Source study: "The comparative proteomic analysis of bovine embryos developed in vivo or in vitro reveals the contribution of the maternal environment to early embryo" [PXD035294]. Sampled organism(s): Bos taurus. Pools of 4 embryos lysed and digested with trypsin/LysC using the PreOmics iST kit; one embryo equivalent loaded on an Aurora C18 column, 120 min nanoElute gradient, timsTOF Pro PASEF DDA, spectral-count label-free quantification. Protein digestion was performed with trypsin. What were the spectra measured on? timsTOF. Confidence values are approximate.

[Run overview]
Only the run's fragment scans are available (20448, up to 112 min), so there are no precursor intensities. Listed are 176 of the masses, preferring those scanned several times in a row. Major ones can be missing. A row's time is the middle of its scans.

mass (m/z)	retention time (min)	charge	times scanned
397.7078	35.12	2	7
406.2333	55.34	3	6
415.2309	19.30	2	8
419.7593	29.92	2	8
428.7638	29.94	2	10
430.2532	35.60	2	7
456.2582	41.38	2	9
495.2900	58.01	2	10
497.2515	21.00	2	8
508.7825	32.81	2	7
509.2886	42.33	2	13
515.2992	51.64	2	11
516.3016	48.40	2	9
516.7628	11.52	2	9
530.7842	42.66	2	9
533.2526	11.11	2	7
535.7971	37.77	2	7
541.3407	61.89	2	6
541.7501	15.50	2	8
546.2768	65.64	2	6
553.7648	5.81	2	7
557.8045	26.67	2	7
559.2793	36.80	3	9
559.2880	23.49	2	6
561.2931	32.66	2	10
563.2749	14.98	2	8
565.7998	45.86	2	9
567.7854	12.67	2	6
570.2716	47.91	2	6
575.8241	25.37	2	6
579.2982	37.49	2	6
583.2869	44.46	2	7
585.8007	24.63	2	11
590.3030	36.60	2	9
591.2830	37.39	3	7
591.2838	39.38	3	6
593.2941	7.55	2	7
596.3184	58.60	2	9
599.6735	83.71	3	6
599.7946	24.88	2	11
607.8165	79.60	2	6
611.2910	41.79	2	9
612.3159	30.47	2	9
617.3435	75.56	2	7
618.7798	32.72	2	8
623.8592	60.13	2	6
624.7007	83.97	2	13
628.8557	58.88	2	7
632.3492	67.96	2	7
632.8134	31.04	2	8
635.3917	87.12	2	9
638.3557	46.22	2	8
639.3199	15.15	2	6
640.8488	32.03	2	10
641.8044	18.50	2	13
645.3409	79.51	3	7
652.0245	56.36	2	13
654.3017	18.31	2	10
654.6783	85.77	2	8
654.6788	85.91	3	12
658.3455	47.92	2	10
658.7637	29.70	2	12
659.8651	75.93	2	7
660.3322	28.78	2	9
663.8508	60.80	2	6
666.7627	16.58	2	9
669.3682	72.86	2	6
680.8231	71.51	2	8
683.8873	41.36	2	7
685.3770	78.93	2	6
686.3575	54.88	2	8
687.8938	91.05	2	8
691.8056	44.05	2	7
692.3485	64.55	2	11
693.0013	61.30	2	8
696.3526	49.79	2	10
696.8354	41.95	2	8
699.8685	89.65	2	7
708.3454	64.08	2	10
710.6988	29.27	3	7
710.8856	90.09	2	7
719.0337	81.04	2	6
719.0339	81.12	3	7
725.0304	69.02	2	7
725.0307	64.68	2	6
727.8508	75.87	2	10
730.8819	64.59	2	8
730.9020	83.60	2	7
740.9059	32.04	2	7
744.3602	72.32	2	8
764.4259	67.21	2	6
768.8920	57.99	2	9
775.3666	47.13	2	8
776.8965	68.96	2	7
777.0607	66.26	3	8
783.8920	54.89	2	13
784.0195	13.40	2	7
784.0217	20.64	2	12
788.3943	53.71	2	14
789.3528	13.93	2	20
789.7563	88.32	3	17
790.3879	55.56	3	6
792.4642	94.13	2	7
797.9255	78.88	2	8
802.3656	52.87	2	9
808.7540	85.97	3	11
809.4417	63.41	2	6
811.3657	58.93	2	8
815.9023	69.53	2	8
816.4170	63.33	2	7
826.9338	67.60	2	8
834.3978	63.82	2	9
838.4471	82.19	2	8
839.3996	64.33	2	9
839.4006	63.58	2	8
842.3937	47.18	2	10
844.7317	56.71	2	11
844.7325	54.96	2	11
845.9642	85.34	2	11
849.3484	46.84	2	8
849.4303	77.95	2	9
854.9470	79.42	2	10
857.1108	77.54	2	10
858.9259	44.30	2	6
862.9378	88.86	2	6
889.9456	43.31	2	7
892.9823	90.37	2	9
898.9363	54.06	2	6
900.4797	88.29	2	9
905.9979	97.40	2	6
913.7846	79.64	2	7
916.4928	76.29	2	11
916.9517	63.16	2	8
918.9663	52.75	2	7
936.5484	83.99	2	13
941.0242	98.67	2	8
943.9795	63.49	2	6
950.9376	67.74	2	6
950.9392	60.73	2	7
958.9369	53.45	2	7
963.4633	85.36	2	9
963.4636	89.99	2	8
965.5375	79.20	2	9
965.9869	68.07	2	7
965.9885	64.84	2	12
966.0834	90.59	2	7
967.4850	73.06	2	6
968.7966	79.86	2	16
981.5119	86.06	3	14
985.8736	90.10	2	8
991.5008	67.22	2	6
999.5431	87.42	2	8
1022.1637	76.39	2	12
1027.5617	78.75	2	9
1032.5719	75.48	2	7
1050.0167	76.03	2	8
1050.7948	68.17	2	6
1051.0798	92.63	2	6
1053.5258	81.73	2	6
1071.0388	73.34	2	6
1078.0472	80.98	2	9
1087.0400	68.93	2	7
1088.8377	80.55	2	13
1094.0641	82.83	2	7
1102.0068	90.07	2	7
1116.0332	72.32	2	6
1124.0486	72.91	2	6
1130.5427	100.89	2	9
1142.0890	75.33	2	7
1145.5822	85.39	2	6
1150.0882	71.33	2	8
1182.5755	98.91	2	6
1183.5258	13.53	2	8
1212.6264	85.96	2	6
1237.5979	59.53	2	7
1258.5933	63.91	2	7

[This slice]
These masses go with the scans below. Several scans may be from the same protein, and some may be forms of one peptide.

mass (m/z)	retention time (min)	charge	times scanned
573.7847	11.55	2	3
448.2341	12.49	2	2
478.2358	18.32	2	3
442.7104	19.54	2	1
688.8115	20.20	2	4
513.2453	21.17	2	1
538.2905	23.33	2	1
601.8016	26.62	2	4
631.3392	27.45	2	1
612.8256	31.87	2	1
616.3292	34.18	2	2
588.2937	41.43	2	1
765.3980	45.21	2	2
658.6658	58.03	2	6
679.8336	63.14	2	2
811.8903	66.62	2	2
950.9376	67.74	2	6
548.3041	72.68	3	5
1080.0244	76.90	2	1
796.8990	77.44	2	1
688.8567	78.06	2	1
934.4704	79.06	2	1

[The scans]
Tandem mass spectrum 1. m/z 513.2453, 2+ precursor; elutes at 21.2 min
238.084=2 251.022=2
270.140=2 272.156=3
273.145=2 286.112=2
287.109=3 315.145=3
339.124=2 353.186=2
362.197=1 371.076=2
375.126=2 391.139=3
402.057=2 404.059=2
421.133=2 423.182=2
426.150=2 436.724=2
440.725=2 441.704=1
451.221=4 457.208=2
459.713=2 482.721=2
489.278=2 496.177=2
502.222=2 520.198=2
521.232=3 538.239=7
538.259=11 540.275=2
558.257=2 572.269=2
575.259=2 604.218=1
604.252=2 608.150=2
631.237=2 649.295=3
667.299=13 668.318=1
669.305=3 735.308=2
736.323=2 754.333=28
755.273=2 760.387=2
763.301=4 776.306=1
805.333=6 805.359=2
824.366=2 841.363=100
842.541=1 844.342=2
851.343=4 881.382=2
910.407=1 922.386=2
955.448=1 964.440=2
Call: ALSSESFER - very high
Fragment ions:
272.16,b3+
451.22,y3+
521.23,y4-NH3+
538.26,y4+
575.26,b6+
649.30,y5-H2O+
667.30,y5+
736.32,y6-H2O+
754.33,y6+
841.36,y7+

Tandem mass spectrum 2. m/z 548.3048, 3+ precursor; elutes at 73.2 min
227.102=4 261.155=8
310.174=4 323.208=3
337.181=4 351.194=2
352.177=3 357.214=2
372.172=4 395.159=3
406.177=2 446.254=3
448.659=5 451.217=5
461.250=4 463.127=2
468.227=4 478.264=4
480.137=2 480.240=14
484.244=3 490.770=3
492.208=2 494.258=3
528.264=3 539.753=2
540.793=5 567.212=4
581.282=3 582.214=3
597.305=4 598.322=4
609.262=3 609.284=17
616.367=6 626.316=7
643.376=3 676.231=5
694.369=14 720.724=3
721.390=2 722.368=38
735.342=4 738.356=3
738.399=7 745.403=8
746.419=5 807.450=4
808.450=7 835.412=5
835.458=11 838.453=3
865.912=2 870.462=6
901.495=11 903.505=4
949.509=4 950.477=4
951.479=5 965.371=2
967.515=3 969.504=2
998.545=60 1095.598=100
Call: no peptide assigned

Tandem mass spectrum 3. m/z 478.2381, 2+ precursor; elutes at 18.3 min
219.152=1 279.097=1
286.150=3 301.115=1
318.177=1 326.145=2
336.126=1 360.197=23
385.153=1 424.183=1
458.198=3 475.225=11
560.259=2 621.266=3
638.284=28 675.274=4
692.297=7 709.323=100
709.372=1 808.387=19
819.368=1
Call: FVAYDGQR - high
Fragment ions:
219.15,a2+
279.10,YD internal
286.15,y2-NH3+
301.12,DGQ internal
318.18,b3+
360.20,y3+
458.20,y4-NH3+
475.23,y4+
621.27,y5-NH3+
638.28,y5+
692.30,y6-NH3+
709.32,y6+
808.39,y7+

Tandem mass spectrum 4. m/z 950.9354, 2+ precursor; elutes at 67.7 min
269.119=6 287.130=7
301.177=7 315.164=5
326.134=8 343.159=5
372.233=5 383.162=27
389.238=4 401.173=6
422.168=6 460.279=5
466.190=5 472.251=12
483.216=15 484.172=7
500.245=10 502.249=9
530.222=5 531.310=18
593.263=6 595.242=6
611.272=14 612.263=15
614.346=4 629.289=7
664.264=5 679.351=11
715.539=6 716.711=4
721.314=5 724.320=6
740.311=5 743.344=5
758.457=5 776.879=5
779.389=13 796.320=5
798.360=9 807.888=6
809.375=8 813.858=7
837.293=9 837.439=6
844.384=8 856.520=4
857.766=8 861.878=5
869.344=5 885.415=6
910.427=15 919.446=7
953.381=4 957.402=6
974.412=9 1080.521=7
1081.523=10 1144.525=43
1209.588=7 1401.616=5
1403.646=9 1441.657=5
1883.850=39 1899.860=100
Call: NATNVEQSFMTM[Oxidation]AAEIK - high; else NATNVEQSFM[Oxidation]TMAAEIK - very low
Fragment ions (top candidate):
269.12,b3-H2O+
287.13,b3+
315.16,TNV internal
343.16,NVE internal
383.16,b4-H2O+
389.24,y3+
401.17,b4+
460.28,y4+
472.25,a5+
483.22,b5-NH3+
500.25,b5+
531.31,y5+
611.27,b6-H2O+
612.26,b6-NH3+
614.35,y6-CH4SO+
629.29,b6+
740.31,b7-NH3+
779.39,y7+
807.89,y14++
844.38,b8+
885.42,y16-NH3++
910.43,y8+
974.41,b9-NH3+
1144.53,y10+
1401.62,y12+

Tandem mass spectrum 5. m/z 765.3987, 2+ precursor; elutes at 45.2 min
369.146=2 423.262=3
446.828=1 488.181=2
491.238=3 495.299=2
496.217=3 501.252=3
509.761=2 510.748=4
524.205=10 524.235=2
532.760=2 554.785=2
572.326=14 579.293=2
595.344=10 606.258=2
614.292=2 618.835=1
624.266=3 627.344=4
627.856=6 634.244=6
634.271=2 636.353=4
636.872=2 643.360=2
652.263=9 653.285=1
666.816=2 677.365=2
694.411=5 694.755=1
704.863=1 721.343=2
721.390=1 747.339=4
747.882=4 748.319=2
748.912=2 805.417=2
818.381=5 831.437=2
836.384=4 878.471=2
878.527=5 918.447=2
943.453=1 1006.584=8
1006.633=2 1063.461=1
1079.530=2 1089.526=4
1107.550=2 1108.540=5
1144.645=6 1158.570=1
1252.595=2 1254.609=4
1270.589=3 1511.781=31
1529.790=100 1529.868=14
Call: EEQHQLAVTAYLK - very high
Fragment ions:
423.26,y3+
524.21,b4+
572.33,y10++
595.34,y5+
624.27,a5+
627.34,y11-H2O++
634.24,b5-H2O+
636.35,y11++
652.26,b5+
694.41,y6+
747.34,b6-H2O+
748.32,b6-NH3+
818.38,b7-H2O+
836.38,b7+
878.53,y8+
1006.58,y9+
1089.53,b10-H2O+
1252.60,b11-H2O+
1270.59,b11+
1529.79,precursor+

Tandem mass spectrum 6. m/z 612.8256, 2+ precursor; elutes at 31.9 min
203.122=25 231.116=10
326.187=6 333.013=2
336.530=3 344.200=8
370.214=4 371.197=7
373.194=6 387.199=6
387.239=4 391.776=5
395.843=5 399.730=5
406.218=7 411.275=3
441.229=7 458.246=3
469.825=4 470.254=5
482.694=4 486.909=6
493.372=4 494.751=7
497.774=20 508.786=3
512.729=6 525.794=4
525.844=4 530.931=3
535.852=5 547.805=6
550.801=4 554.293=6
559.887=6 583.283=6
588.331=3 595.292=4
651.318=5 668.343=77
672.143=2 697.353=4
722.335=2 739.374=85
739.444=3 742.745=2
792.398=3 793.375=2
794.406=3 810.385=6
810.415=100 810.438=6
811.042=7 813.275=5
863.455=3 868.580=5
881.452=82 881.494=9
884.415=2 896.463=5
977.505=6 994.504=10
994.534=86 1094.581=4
Call: MVLAAAGGLEHR - very high
Fragment ions:
203.12,a2+
231.12,b2+
326.19,b3-H2O+
344.20,b3+
441.23,y3+
497.77,y10++
554.29,y4+
651.32,y6-NH3+
668.34,y6+
739.37,y7+
792.40,y8-H2O+
793.38,y8-NH3+
810.42,y8+
863.46,y9-H2O+
881.45,y9+
977.51,y10-NH3+
994.53,y10+

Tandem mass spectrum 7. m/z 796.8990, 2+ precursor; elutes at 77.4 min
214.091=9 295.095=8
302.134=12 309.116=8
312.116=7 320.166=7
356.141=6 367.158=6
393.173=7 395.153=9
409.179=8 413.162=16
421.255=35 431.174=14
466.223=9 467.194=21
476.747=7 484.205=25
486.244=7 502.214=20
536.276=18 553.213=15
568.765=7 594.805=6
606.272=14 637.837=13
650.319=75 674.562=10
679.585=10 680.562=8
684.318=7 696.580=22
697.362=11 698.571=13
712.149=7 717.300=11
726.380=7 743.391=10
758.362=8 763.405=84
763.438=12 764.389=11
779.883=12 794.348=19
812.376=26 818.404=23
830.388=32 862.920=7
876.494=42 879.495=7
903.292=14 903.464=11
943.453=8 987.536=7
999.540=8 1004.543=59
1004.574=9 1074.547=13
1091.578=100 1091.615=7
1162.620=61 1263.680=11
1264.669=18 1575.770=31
Call: EAETASQLLNDFVR - very high
Fragment ions:
302.13,a3+
312.12,b3-H2O+
413.16,b4-H2O+
421.26,y3+
431.17,b4+
484.21,b5-H2O+
502.21,b5+
536.28,y4+
650.32,y5+
717.30,b7+
763.41,y6+
812.38,b8-H2O+
830.39,b8+
876.49,y7+
943.45,b9+
987.54,y8-NH3+
1004.54,y8+
1074.55,y9-NH3+
1091.58,y9+
1162.62,y10+
1263.68,y11+

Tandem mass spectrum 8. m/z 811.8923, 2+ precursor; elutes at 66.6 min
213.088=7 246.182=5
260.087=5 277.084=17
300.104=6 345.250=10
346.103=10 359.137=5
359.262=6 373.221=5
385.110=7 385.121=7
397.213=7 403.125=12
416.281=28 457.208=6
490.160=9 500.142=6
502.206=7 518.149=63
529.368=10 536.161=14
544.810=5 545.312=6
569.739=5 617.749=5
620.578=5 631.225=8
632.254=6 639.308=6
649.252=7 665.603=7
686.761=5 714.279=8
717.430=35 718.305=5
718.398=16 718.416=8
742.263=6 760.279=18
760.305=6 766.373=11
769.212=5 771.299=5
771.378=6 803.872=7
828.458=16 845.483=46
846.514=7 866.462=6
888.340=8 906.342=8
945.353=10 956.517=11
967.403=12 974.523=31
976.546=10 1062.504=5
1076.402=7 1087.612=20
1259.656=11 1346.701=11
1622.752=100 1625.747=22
Call: EM[Oxidation]SGDLEQGMLAVVK - very high
Fragment ions:
213.09,b2-CH4SO+
246.18,y2+
260.09,SGD internal
277.08,b2+
345.25,y3+
346.10,b3-H2O+
403.13,b4-H2O+
416.28,y4+
518.15,b5-H2O+
529.37,y5+
536.16,b5+
631.23,b6-H2O+
649.25,b6+
717.43,y7+
760.28,b7-H2O+
828.46,y8-NH3+
845.48,y8+
888.34,b8-H2O+
906.34,b8+
945.35,b9-H2O+
956.52,y9-H2O+
974.52,y9+
1076.40,b10-H2O+
1087.61,y10+
1259.66,y12+
1346.70,y13+

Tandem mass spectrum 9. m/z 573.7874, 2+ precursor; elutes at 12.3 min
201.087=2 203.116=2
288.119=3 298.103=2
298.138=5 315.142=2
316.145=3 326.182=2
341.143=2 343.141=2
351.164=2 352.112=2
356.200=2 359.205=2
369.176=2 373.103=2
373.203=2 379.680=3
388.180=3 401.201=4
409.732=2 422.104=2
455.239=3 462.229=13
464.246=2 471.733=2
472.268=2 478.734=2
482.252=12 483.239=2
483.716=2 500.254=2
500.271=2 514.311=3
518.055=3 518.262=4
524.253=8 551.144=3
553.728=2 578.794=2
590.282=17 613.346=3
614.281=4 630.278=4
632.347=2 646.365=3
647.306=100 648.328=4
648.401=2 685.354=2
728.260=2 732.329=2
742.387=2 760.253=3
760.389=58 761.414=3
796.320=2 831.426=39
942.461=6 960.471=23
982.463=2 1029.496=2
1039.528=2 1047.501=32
Call: VESAIAEGGASR - low; else VSEAIAEGGASR - low
Fragment ions (top candidate):
201.09,AE internal
288.12,ESA internal
298.14,b3-H2O+
316.15,b3+
369.18,b4-H2O+
401.20,ESAI internal
482.25,b5-H2O+
500.27,b5+
524.25,y11++
630.28,y7-NH3+
647.31,y7+
760.39,y8+
831.43,y9+
1029.50,y11-H2O+
1047.50,y11+

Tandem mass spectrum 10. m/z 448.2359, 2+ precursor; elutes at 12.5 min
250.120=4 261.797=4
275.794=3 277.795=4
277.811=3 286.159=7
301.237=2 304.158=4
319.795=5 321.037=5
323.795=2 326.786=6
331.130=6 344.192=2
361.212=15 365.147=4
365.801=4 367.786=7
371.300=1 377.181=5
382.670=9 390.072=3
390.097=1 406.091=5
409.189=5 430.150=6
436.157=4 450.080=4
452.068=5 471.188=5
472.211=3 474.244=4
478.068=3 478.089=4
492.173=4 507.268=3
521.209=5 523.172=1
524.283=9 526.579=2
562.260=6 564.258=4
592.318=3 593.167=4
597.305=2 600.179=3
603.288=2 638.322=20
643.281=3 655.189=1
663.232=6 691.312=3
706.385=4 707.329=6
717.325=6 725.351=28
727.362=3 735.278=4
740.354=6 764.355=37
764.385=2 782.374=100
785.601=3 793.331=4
Call: IGSNYSVR - very high
Fragment ions:
344.19,y3-NH3+
365.15,SNY internal
524.28,y4+
638.32,y5+
725.35,y6+
764.36,y7-H2O+
782.37,y7+

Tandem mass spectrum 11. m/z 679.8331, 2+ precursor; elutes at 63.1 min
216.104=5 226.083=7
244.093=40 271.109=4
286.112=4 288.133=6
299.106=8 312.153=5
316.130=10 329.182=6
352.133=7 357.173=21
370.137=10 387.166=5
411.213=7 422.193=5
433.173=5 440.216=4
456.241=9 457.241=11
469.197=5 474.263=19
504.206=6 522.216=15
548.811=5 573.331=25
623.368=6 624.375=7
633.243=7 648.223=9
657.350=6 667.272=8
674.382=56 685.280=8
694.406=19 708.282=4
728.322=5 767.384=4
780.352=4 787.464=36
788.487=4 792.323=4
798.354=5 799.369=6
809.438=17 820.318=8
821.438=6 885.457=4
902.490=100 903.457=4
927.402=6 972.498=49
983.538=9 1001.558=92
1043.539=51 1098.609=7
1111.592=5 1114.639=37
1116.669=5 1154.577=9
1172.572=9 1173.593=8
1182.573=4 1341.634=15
Call: WEAYDATYLVK - very high
Fragment ions:
288.13,a2+
316.13,b2+
387.17,b3+
623.37,y5+
694.41,y6+
809.44,y7+
972.50,y8+
1043.54,y9+
1154.58,y10-H2O+
1172.57,y10+

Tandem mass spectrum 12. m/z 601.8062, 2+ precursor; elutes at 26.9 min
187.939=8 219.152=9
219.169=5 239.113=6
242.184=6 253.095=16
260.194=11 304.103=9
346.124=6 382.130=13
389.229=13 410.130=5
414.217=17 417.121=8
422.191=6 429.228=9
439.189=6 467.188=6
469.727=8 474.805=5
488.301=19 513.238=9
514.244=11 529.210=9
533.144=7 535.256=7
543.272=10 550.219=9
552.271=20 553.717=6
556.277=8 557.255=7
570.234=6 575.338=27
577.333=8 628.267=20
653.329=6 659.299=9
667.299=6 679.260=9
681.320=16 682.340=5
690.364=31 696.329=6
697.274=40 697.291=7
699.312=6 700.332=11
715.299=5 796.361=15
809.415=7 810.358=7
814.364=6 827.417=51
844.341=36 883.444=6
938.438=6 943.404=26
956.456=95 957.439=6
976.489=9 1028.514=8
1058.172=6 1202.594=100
Call: VFEHDSVELK - very high
Fragment ions:
219.15,a2+
242.18,y2-H2O+
260.19,y2+
382.13,EHD internal
389.23,y3+
414.22,y7++
429.23,SVEL internal
439.19,HDSV internal
469.73,y8-H2O++
488.30,y4+
513.24,b4+
543.27,y9-H2O++
552.27,y9++
575.34,y5+
628.27,b5+
690.36,y6+
697.29,b6-H2O+
715.30,b6+
796.36,b7-H2O+
809.42,y7-H2O+
814.36,b7+
827.42,y7+
938.44,y8-H2O+
943.40,b8+
956.46,y8+
1202.59,precursor+

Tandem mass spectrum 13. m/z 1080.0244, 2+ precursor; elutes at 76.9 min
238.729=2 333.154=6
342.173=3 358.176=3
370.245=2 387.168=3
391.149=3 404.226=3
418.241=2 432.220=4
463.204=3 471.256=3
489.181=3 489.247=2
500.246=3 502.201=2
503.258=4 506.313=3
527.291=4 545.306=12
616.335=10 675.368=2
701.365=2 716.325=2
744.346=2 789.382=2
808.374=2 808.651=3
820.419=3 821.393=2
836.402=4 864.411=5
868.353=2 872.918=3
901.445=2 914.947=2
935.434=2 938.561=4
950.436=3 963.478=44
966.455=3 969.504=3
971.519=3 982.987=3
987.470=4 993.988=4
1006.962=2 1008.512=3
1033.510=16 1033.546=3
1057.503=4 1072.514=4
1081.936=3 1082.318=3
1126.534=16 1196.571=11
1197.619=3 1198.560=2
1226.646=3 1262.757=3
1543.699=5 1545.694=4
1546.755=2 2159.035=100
Call: GQFVLAGM[Oxidation]NVYPSEFENIK - high
Fragment ions:
333.15,b3+
404.23,a4+
432.22,b4+
527.29,b5-H2O+
545.31,b5+
616.34,b6+
864.41,y15++
963.48,y8+
969.50,b10-CH4SO+
987.47,y17++
1033.51,b10+
1126.53,y9+
1196.57,b11+
1543.70,y13+
2159.04,precursor+

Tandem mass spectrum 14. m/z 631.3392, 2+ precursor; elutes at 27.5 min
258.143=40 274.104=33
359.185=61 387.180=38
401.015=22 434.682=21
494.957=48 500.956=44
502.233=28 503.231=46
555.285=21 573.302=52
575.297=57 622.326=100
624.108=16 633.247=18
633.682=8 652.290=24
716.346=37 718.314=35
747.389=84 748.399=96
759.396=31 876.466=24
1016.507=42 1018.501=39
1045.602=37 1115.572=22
Call: ESGLKPFEQVK - very high
Fragment ions:
258.14,b5++
274.10,b3+
387.18,b4+
622.33,precursor-H2O++
747.39,y6+
759.40,b7+
1016.51,b9+
1045.60,y9+
1115.57,b10+

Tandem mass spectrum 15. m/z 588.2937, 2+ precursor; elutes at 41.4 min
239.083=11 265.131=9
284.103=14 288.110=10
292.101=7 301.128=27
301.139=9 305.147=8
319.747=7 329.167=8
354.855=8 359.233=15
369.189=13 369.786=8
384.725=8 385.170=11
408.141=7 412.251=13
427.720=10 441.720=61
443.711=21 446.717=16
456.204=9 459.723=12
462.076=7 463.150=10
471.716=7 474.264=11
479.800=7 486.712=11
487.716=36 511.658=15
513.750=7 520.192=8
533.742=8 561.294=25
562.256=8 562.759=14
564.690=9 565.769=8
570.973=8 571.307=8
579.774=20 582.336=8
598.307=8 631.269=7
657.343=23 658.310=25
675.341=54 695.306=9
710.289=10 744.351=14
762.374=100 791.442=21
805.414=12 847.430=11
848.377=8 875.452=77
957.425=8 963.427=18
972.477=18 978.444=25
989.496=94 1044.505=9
Call: WNLSNSDIAR - very high
Fragment ions:
284.10,b2-NH3+
301.13,b2+
329.17,y6-H2O++
474.26,y4+
561.29,y5+
579.77,precursor-NH3++
658.31,y6-NH3+
675.34,y6+
762.37,y7+
875.45,y8+
972.48,y9-NH3+
989.50,y9+

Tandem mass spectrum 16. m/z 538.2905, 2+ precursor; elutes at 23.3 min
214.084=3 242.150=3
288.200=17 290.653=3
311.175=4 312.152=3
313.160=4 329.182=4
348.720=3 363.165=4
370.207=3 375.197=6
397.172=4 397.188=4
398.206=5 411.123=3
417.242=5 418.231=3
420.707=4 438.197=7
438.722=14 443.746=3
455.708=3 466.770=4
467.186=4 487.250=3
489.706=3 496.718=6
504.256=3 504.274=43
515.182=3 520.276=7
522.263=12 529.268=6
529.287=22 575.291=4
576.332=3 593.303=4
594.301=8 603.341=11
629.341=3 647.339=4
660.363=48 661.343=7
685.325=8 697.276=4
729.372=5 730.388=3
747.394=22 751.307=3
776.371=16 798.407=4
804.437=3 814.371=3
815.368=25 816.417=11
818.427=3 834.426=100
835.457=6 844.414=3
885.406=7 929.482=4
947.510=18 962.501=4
Call: IQQLAEM[Oxidation]VK - high
Fragment ions:
242.15,b2+
370.21,b3+
504.26,y4-H2O+
522.26,y4+
529.29,precursor-H2O++
575.29,y5-H2O+
593.30,y5+
816.42,y7-H2O+
834.43,y7+
929.48,b8+
962.50,y8+

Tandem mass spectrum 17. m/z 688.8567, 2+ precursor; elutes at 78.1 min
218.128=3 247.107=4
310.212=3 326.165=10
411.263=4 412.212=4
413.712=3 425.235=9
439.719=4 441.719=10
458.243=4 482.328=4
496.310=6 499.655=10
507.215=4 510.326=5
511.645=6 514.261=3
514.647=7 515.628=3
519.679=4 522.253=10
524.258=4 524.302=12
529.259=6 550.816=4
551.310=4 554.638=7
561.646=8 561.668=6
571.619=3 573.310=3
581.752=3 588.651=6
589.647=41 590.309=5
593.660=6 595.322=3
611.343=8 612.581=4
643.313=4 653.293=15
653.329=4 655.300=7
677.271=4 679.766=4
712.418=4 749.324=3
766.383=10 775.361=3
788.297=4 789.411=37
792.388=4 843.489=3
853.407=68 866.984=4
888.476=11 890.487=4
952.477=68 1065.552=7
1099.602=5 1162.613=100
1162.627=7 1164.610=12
Call: VDPLVSLMM[Oxidation]VEK - high
Fragment ions:
310.21,PLV internal
326.17,DPL internal
425.24,b4+
496.31,a5+
510.33,PLVSL internal
522.25,y4+
524.30,b5+
611.34,b6+
653.29,y5+
766.38,y6+
789.41,y7-CH4SO+
853.41,y7+
888.48,y8-CH4SO+
952.48,y8+
1065.55,y9+
1162.63,y10+

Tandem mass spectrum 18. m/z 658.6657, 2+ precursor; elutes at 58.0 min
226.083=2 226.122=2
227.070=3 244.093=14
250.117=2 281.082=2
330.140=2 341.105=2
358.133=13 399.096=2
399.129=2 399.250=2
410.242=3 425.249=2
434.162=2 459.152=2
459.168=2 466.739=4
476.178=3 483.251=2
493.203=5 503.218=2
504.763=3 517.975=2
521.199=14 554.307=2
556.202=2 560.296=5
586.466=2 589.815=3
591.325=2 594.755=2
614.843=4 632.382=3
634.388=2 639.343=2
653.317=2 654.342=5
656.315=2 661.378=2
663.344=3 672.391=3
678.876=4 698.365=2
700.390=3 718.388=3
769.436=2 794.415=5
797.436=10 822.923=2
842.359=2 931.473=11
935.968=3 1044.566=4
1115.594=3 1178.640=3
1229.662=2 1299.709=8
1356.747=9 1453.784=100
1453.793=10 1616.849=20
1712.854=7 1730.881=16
Call: unidentified
A peptide near this m/z would explain some peaks: DQNYPGAIAIHHPNVAEK, 3+, precursor 658.66. Ions: b2+ 244.09, b3+ 358.13, b4+ 521.20, y7+ 794.42, y8+ 931.47, y10+ 1115.59, y12+ 1299.71, y13+ 1356.75, y14+ 1453.79, y15+ 1616.85

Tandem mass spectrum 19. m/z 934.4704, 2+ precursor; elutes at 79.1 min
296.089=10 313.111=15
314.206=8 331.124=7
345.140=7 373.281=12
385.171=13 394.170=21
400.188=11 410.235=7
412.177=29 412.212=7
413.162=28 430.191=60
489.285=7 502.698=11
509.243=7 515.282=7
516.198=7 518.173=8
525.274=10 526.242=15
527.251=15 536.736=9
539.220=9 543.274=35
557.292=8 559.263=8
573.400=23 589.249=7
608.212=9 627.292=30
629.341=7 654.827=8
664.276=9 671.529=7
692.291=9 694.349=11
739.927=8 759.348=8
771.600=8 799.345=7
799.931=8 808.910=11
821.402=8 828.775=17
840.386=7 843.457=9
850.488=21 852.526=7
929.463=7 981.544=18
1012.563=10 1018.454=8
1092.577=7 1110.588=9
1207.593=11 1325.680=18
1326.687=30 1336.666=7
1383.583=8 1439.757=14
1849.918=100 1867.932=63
Call: QDSVITDQMNYSLLLK - very high
Fragment ions:
313.11,b3-H2O+
314.21,VIT internal
331.12,b3+
345.14,TDQ internal
373.28,y3+
412.18,b4-H2O+
413.16,b4-NH3+
430.19,b4+
515.28,a5+
525.27,b5-H2O+
526.24,b5-NH3+
543.27,b5+
573.40,y5+
627.29,b6-NH3+
654.83,y11-NH3++
759.35,b7+
850.49,y7+
981.54,y8+
1018.45,b9+
1092.58,y9-NH3+
1207.59,y10-NH3+
1325.68,y11+
1867.93,precursor+

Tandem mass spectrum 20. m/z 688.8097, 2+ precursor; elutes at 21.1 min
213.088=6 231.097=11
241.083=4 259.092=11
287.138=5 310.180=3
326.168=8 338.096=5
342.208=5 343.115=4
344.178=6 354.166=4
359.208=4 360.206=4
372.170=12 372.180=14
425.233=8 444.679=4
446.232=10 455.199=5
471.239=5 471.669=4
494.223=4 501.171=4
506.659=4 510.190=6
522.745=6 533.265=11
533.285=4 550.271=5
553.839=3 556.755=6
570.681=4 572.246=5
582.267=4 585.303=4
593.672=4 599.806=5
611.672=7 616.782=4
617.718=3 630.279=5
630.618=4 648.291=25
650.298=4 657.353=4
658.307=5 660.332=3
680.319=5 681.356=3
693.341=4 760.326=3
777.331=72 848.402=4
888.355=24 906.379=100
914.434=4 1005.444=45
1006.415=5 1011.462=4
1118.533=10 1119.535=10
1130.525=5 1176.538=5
Call: EELVEEDSSSPR - very high
Fragment ions:
231.10,a2+
241.08,b2-H2O+
259.09,b2+
344.18,a3+
354.17,b3-H2O+
359.21,y3+
372.18,b3+
446.23,y4+
471.24,b4+
494.22,y9-H2O++
533.27,y5+
582.27,b5-H2O+
630.28,y6-H2O+
648.29,y6+
777.33,y7+
888.36,y8-H2O+
906.38,y8+
1005.44,y9+
1118.53,y10+
1119.54,y10+ isotope

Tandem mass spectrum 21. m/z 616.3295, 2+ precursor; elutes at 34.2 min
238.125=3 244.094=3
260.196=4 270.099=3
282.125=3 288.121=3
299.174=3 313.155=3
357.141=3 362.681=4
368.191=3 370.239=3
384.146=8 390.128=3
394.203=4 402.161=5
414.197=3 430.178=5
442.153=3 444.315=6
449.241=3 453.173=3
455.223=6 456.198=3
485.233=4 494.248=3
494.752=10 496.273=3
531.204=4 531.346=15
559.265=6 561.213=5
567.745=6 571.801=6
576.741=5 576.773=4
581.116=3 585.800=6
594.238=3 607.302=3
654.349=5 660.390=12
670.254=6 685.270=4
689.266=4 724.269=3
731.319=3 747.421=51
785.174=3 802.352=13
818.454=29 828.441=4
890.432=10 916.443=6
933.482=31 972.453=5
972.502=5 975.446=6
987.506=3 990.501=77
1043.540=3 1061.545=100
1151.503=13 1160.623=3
Call: AVAGDASESALLK - very high
Fragment ions:
260.20,y2+
299.17,b4+
414.20,b5+
444.32,y4+
485.23,b6+
531.35,y5+
571.80,y12-H2O++
660.39,y6+
747.42,y7+
818.45,y8+
933.48,y9+
972.45,b11+
972.50,y10-H2O+
990.50,y10+
1043.54,y11-H2O+
1061.55,y11+
1160.62,y12+

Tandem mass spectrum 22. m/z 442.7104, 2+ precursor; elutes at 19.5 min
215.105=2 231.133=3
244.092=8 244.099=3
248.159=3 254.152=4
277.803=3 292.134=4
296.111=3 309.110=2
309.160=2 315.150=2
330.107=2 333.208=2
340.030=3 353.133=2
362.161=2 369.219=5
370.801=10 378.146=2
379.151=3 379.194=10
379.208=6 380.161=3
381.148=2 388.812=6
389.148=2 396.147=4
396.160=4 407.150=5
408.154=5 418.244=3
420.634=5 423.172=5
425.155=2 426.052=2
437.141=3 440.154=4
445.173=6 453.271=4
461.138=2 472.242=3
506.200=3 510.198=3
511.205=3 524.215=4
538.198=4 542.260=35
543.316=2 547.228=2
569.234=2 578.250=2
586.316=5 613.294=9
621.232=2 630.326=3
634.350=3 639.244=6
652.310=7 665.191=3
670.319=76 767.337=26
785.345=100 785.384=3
Call: VDIYSC[Carbamidomethyl]K - low
Fragment ions:
215.11,b2+
524.22,IYSC[Carbamidomethyl] internal
652.31,y5-H2O+
670.32,y5+
767.34,y6-H2O+
785.35,y6+

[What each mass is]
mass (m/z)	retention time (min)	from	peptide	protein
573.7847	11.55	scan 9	VESAIAEGGASR (only a guess)	a variant or close relative of EIF4G2, if the peptide is right
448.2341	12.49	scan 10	IGSNYSVR	SQOR
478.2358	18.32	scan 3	FVAYDGQR	ASTL
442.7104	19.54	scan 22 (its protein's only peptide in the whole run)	VDIYSC[Carbamidomethyl]K (only a guess)	LAMA3, if the peptide is right (rests on one peptide)
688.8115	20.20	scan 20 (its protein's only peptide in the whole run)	EELVEEDSSSPR	ZAR1L (rests on one peptide)
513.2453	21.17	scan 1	ALSSESFER	PDK3
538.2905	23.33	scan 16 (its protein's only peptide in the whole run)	IQQLAEM[Oxidation]VK	TRAF5 (rests on one peptide)
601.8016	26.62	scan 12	VFEHDSVELK	ESD
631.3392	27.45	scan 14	ESGLKPFEQVK	ACSL1
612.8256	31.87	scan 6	MVLAAAGGLEHR	UQCRC1
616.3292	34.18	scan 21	AVAGDASESALLK	ATP1A1
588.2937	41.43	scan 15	WNLSNSDIAR	ASTL
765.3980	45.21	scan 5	EEQHQLAVTAYLK	EIF3A
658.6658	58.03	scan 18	unknown	-
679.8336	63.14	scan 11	WEAYDATYLVK	ESD
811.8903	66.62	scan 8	EM[Oxidation]SGDLEQGMLAVVK	ANXA11
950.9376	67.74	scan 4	NATNVEQSFMTM[Oxidation]AAEIK (site uncertain)	RAB1A
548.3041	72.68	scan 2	unknown	-
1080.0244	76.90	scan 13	GQFVLAGM[Oxidation]NVYPSEFENIK	PDIA5
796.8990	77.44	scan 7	EAETASQLLNDFVR	RAD50
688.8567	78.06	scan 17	VDPLVSLMM[Oxidation]VEK	PSMC5
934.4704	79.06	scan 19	QDSVITDQMNYSLLLK	GCLC

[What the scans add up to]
- Scans 3 and 15: 2 peptides of Metalloendopeptidase (ASTL, A0AAA9SZV8). These scans cover residues 134-141 and 264-273 of its 326 residues.
- Scans 11 and 12: 2 peptides of S-formylglutathione hydrolase (ESD, Q08E20). These scans cover residues 18-27 and 199-209 of its 282 residues.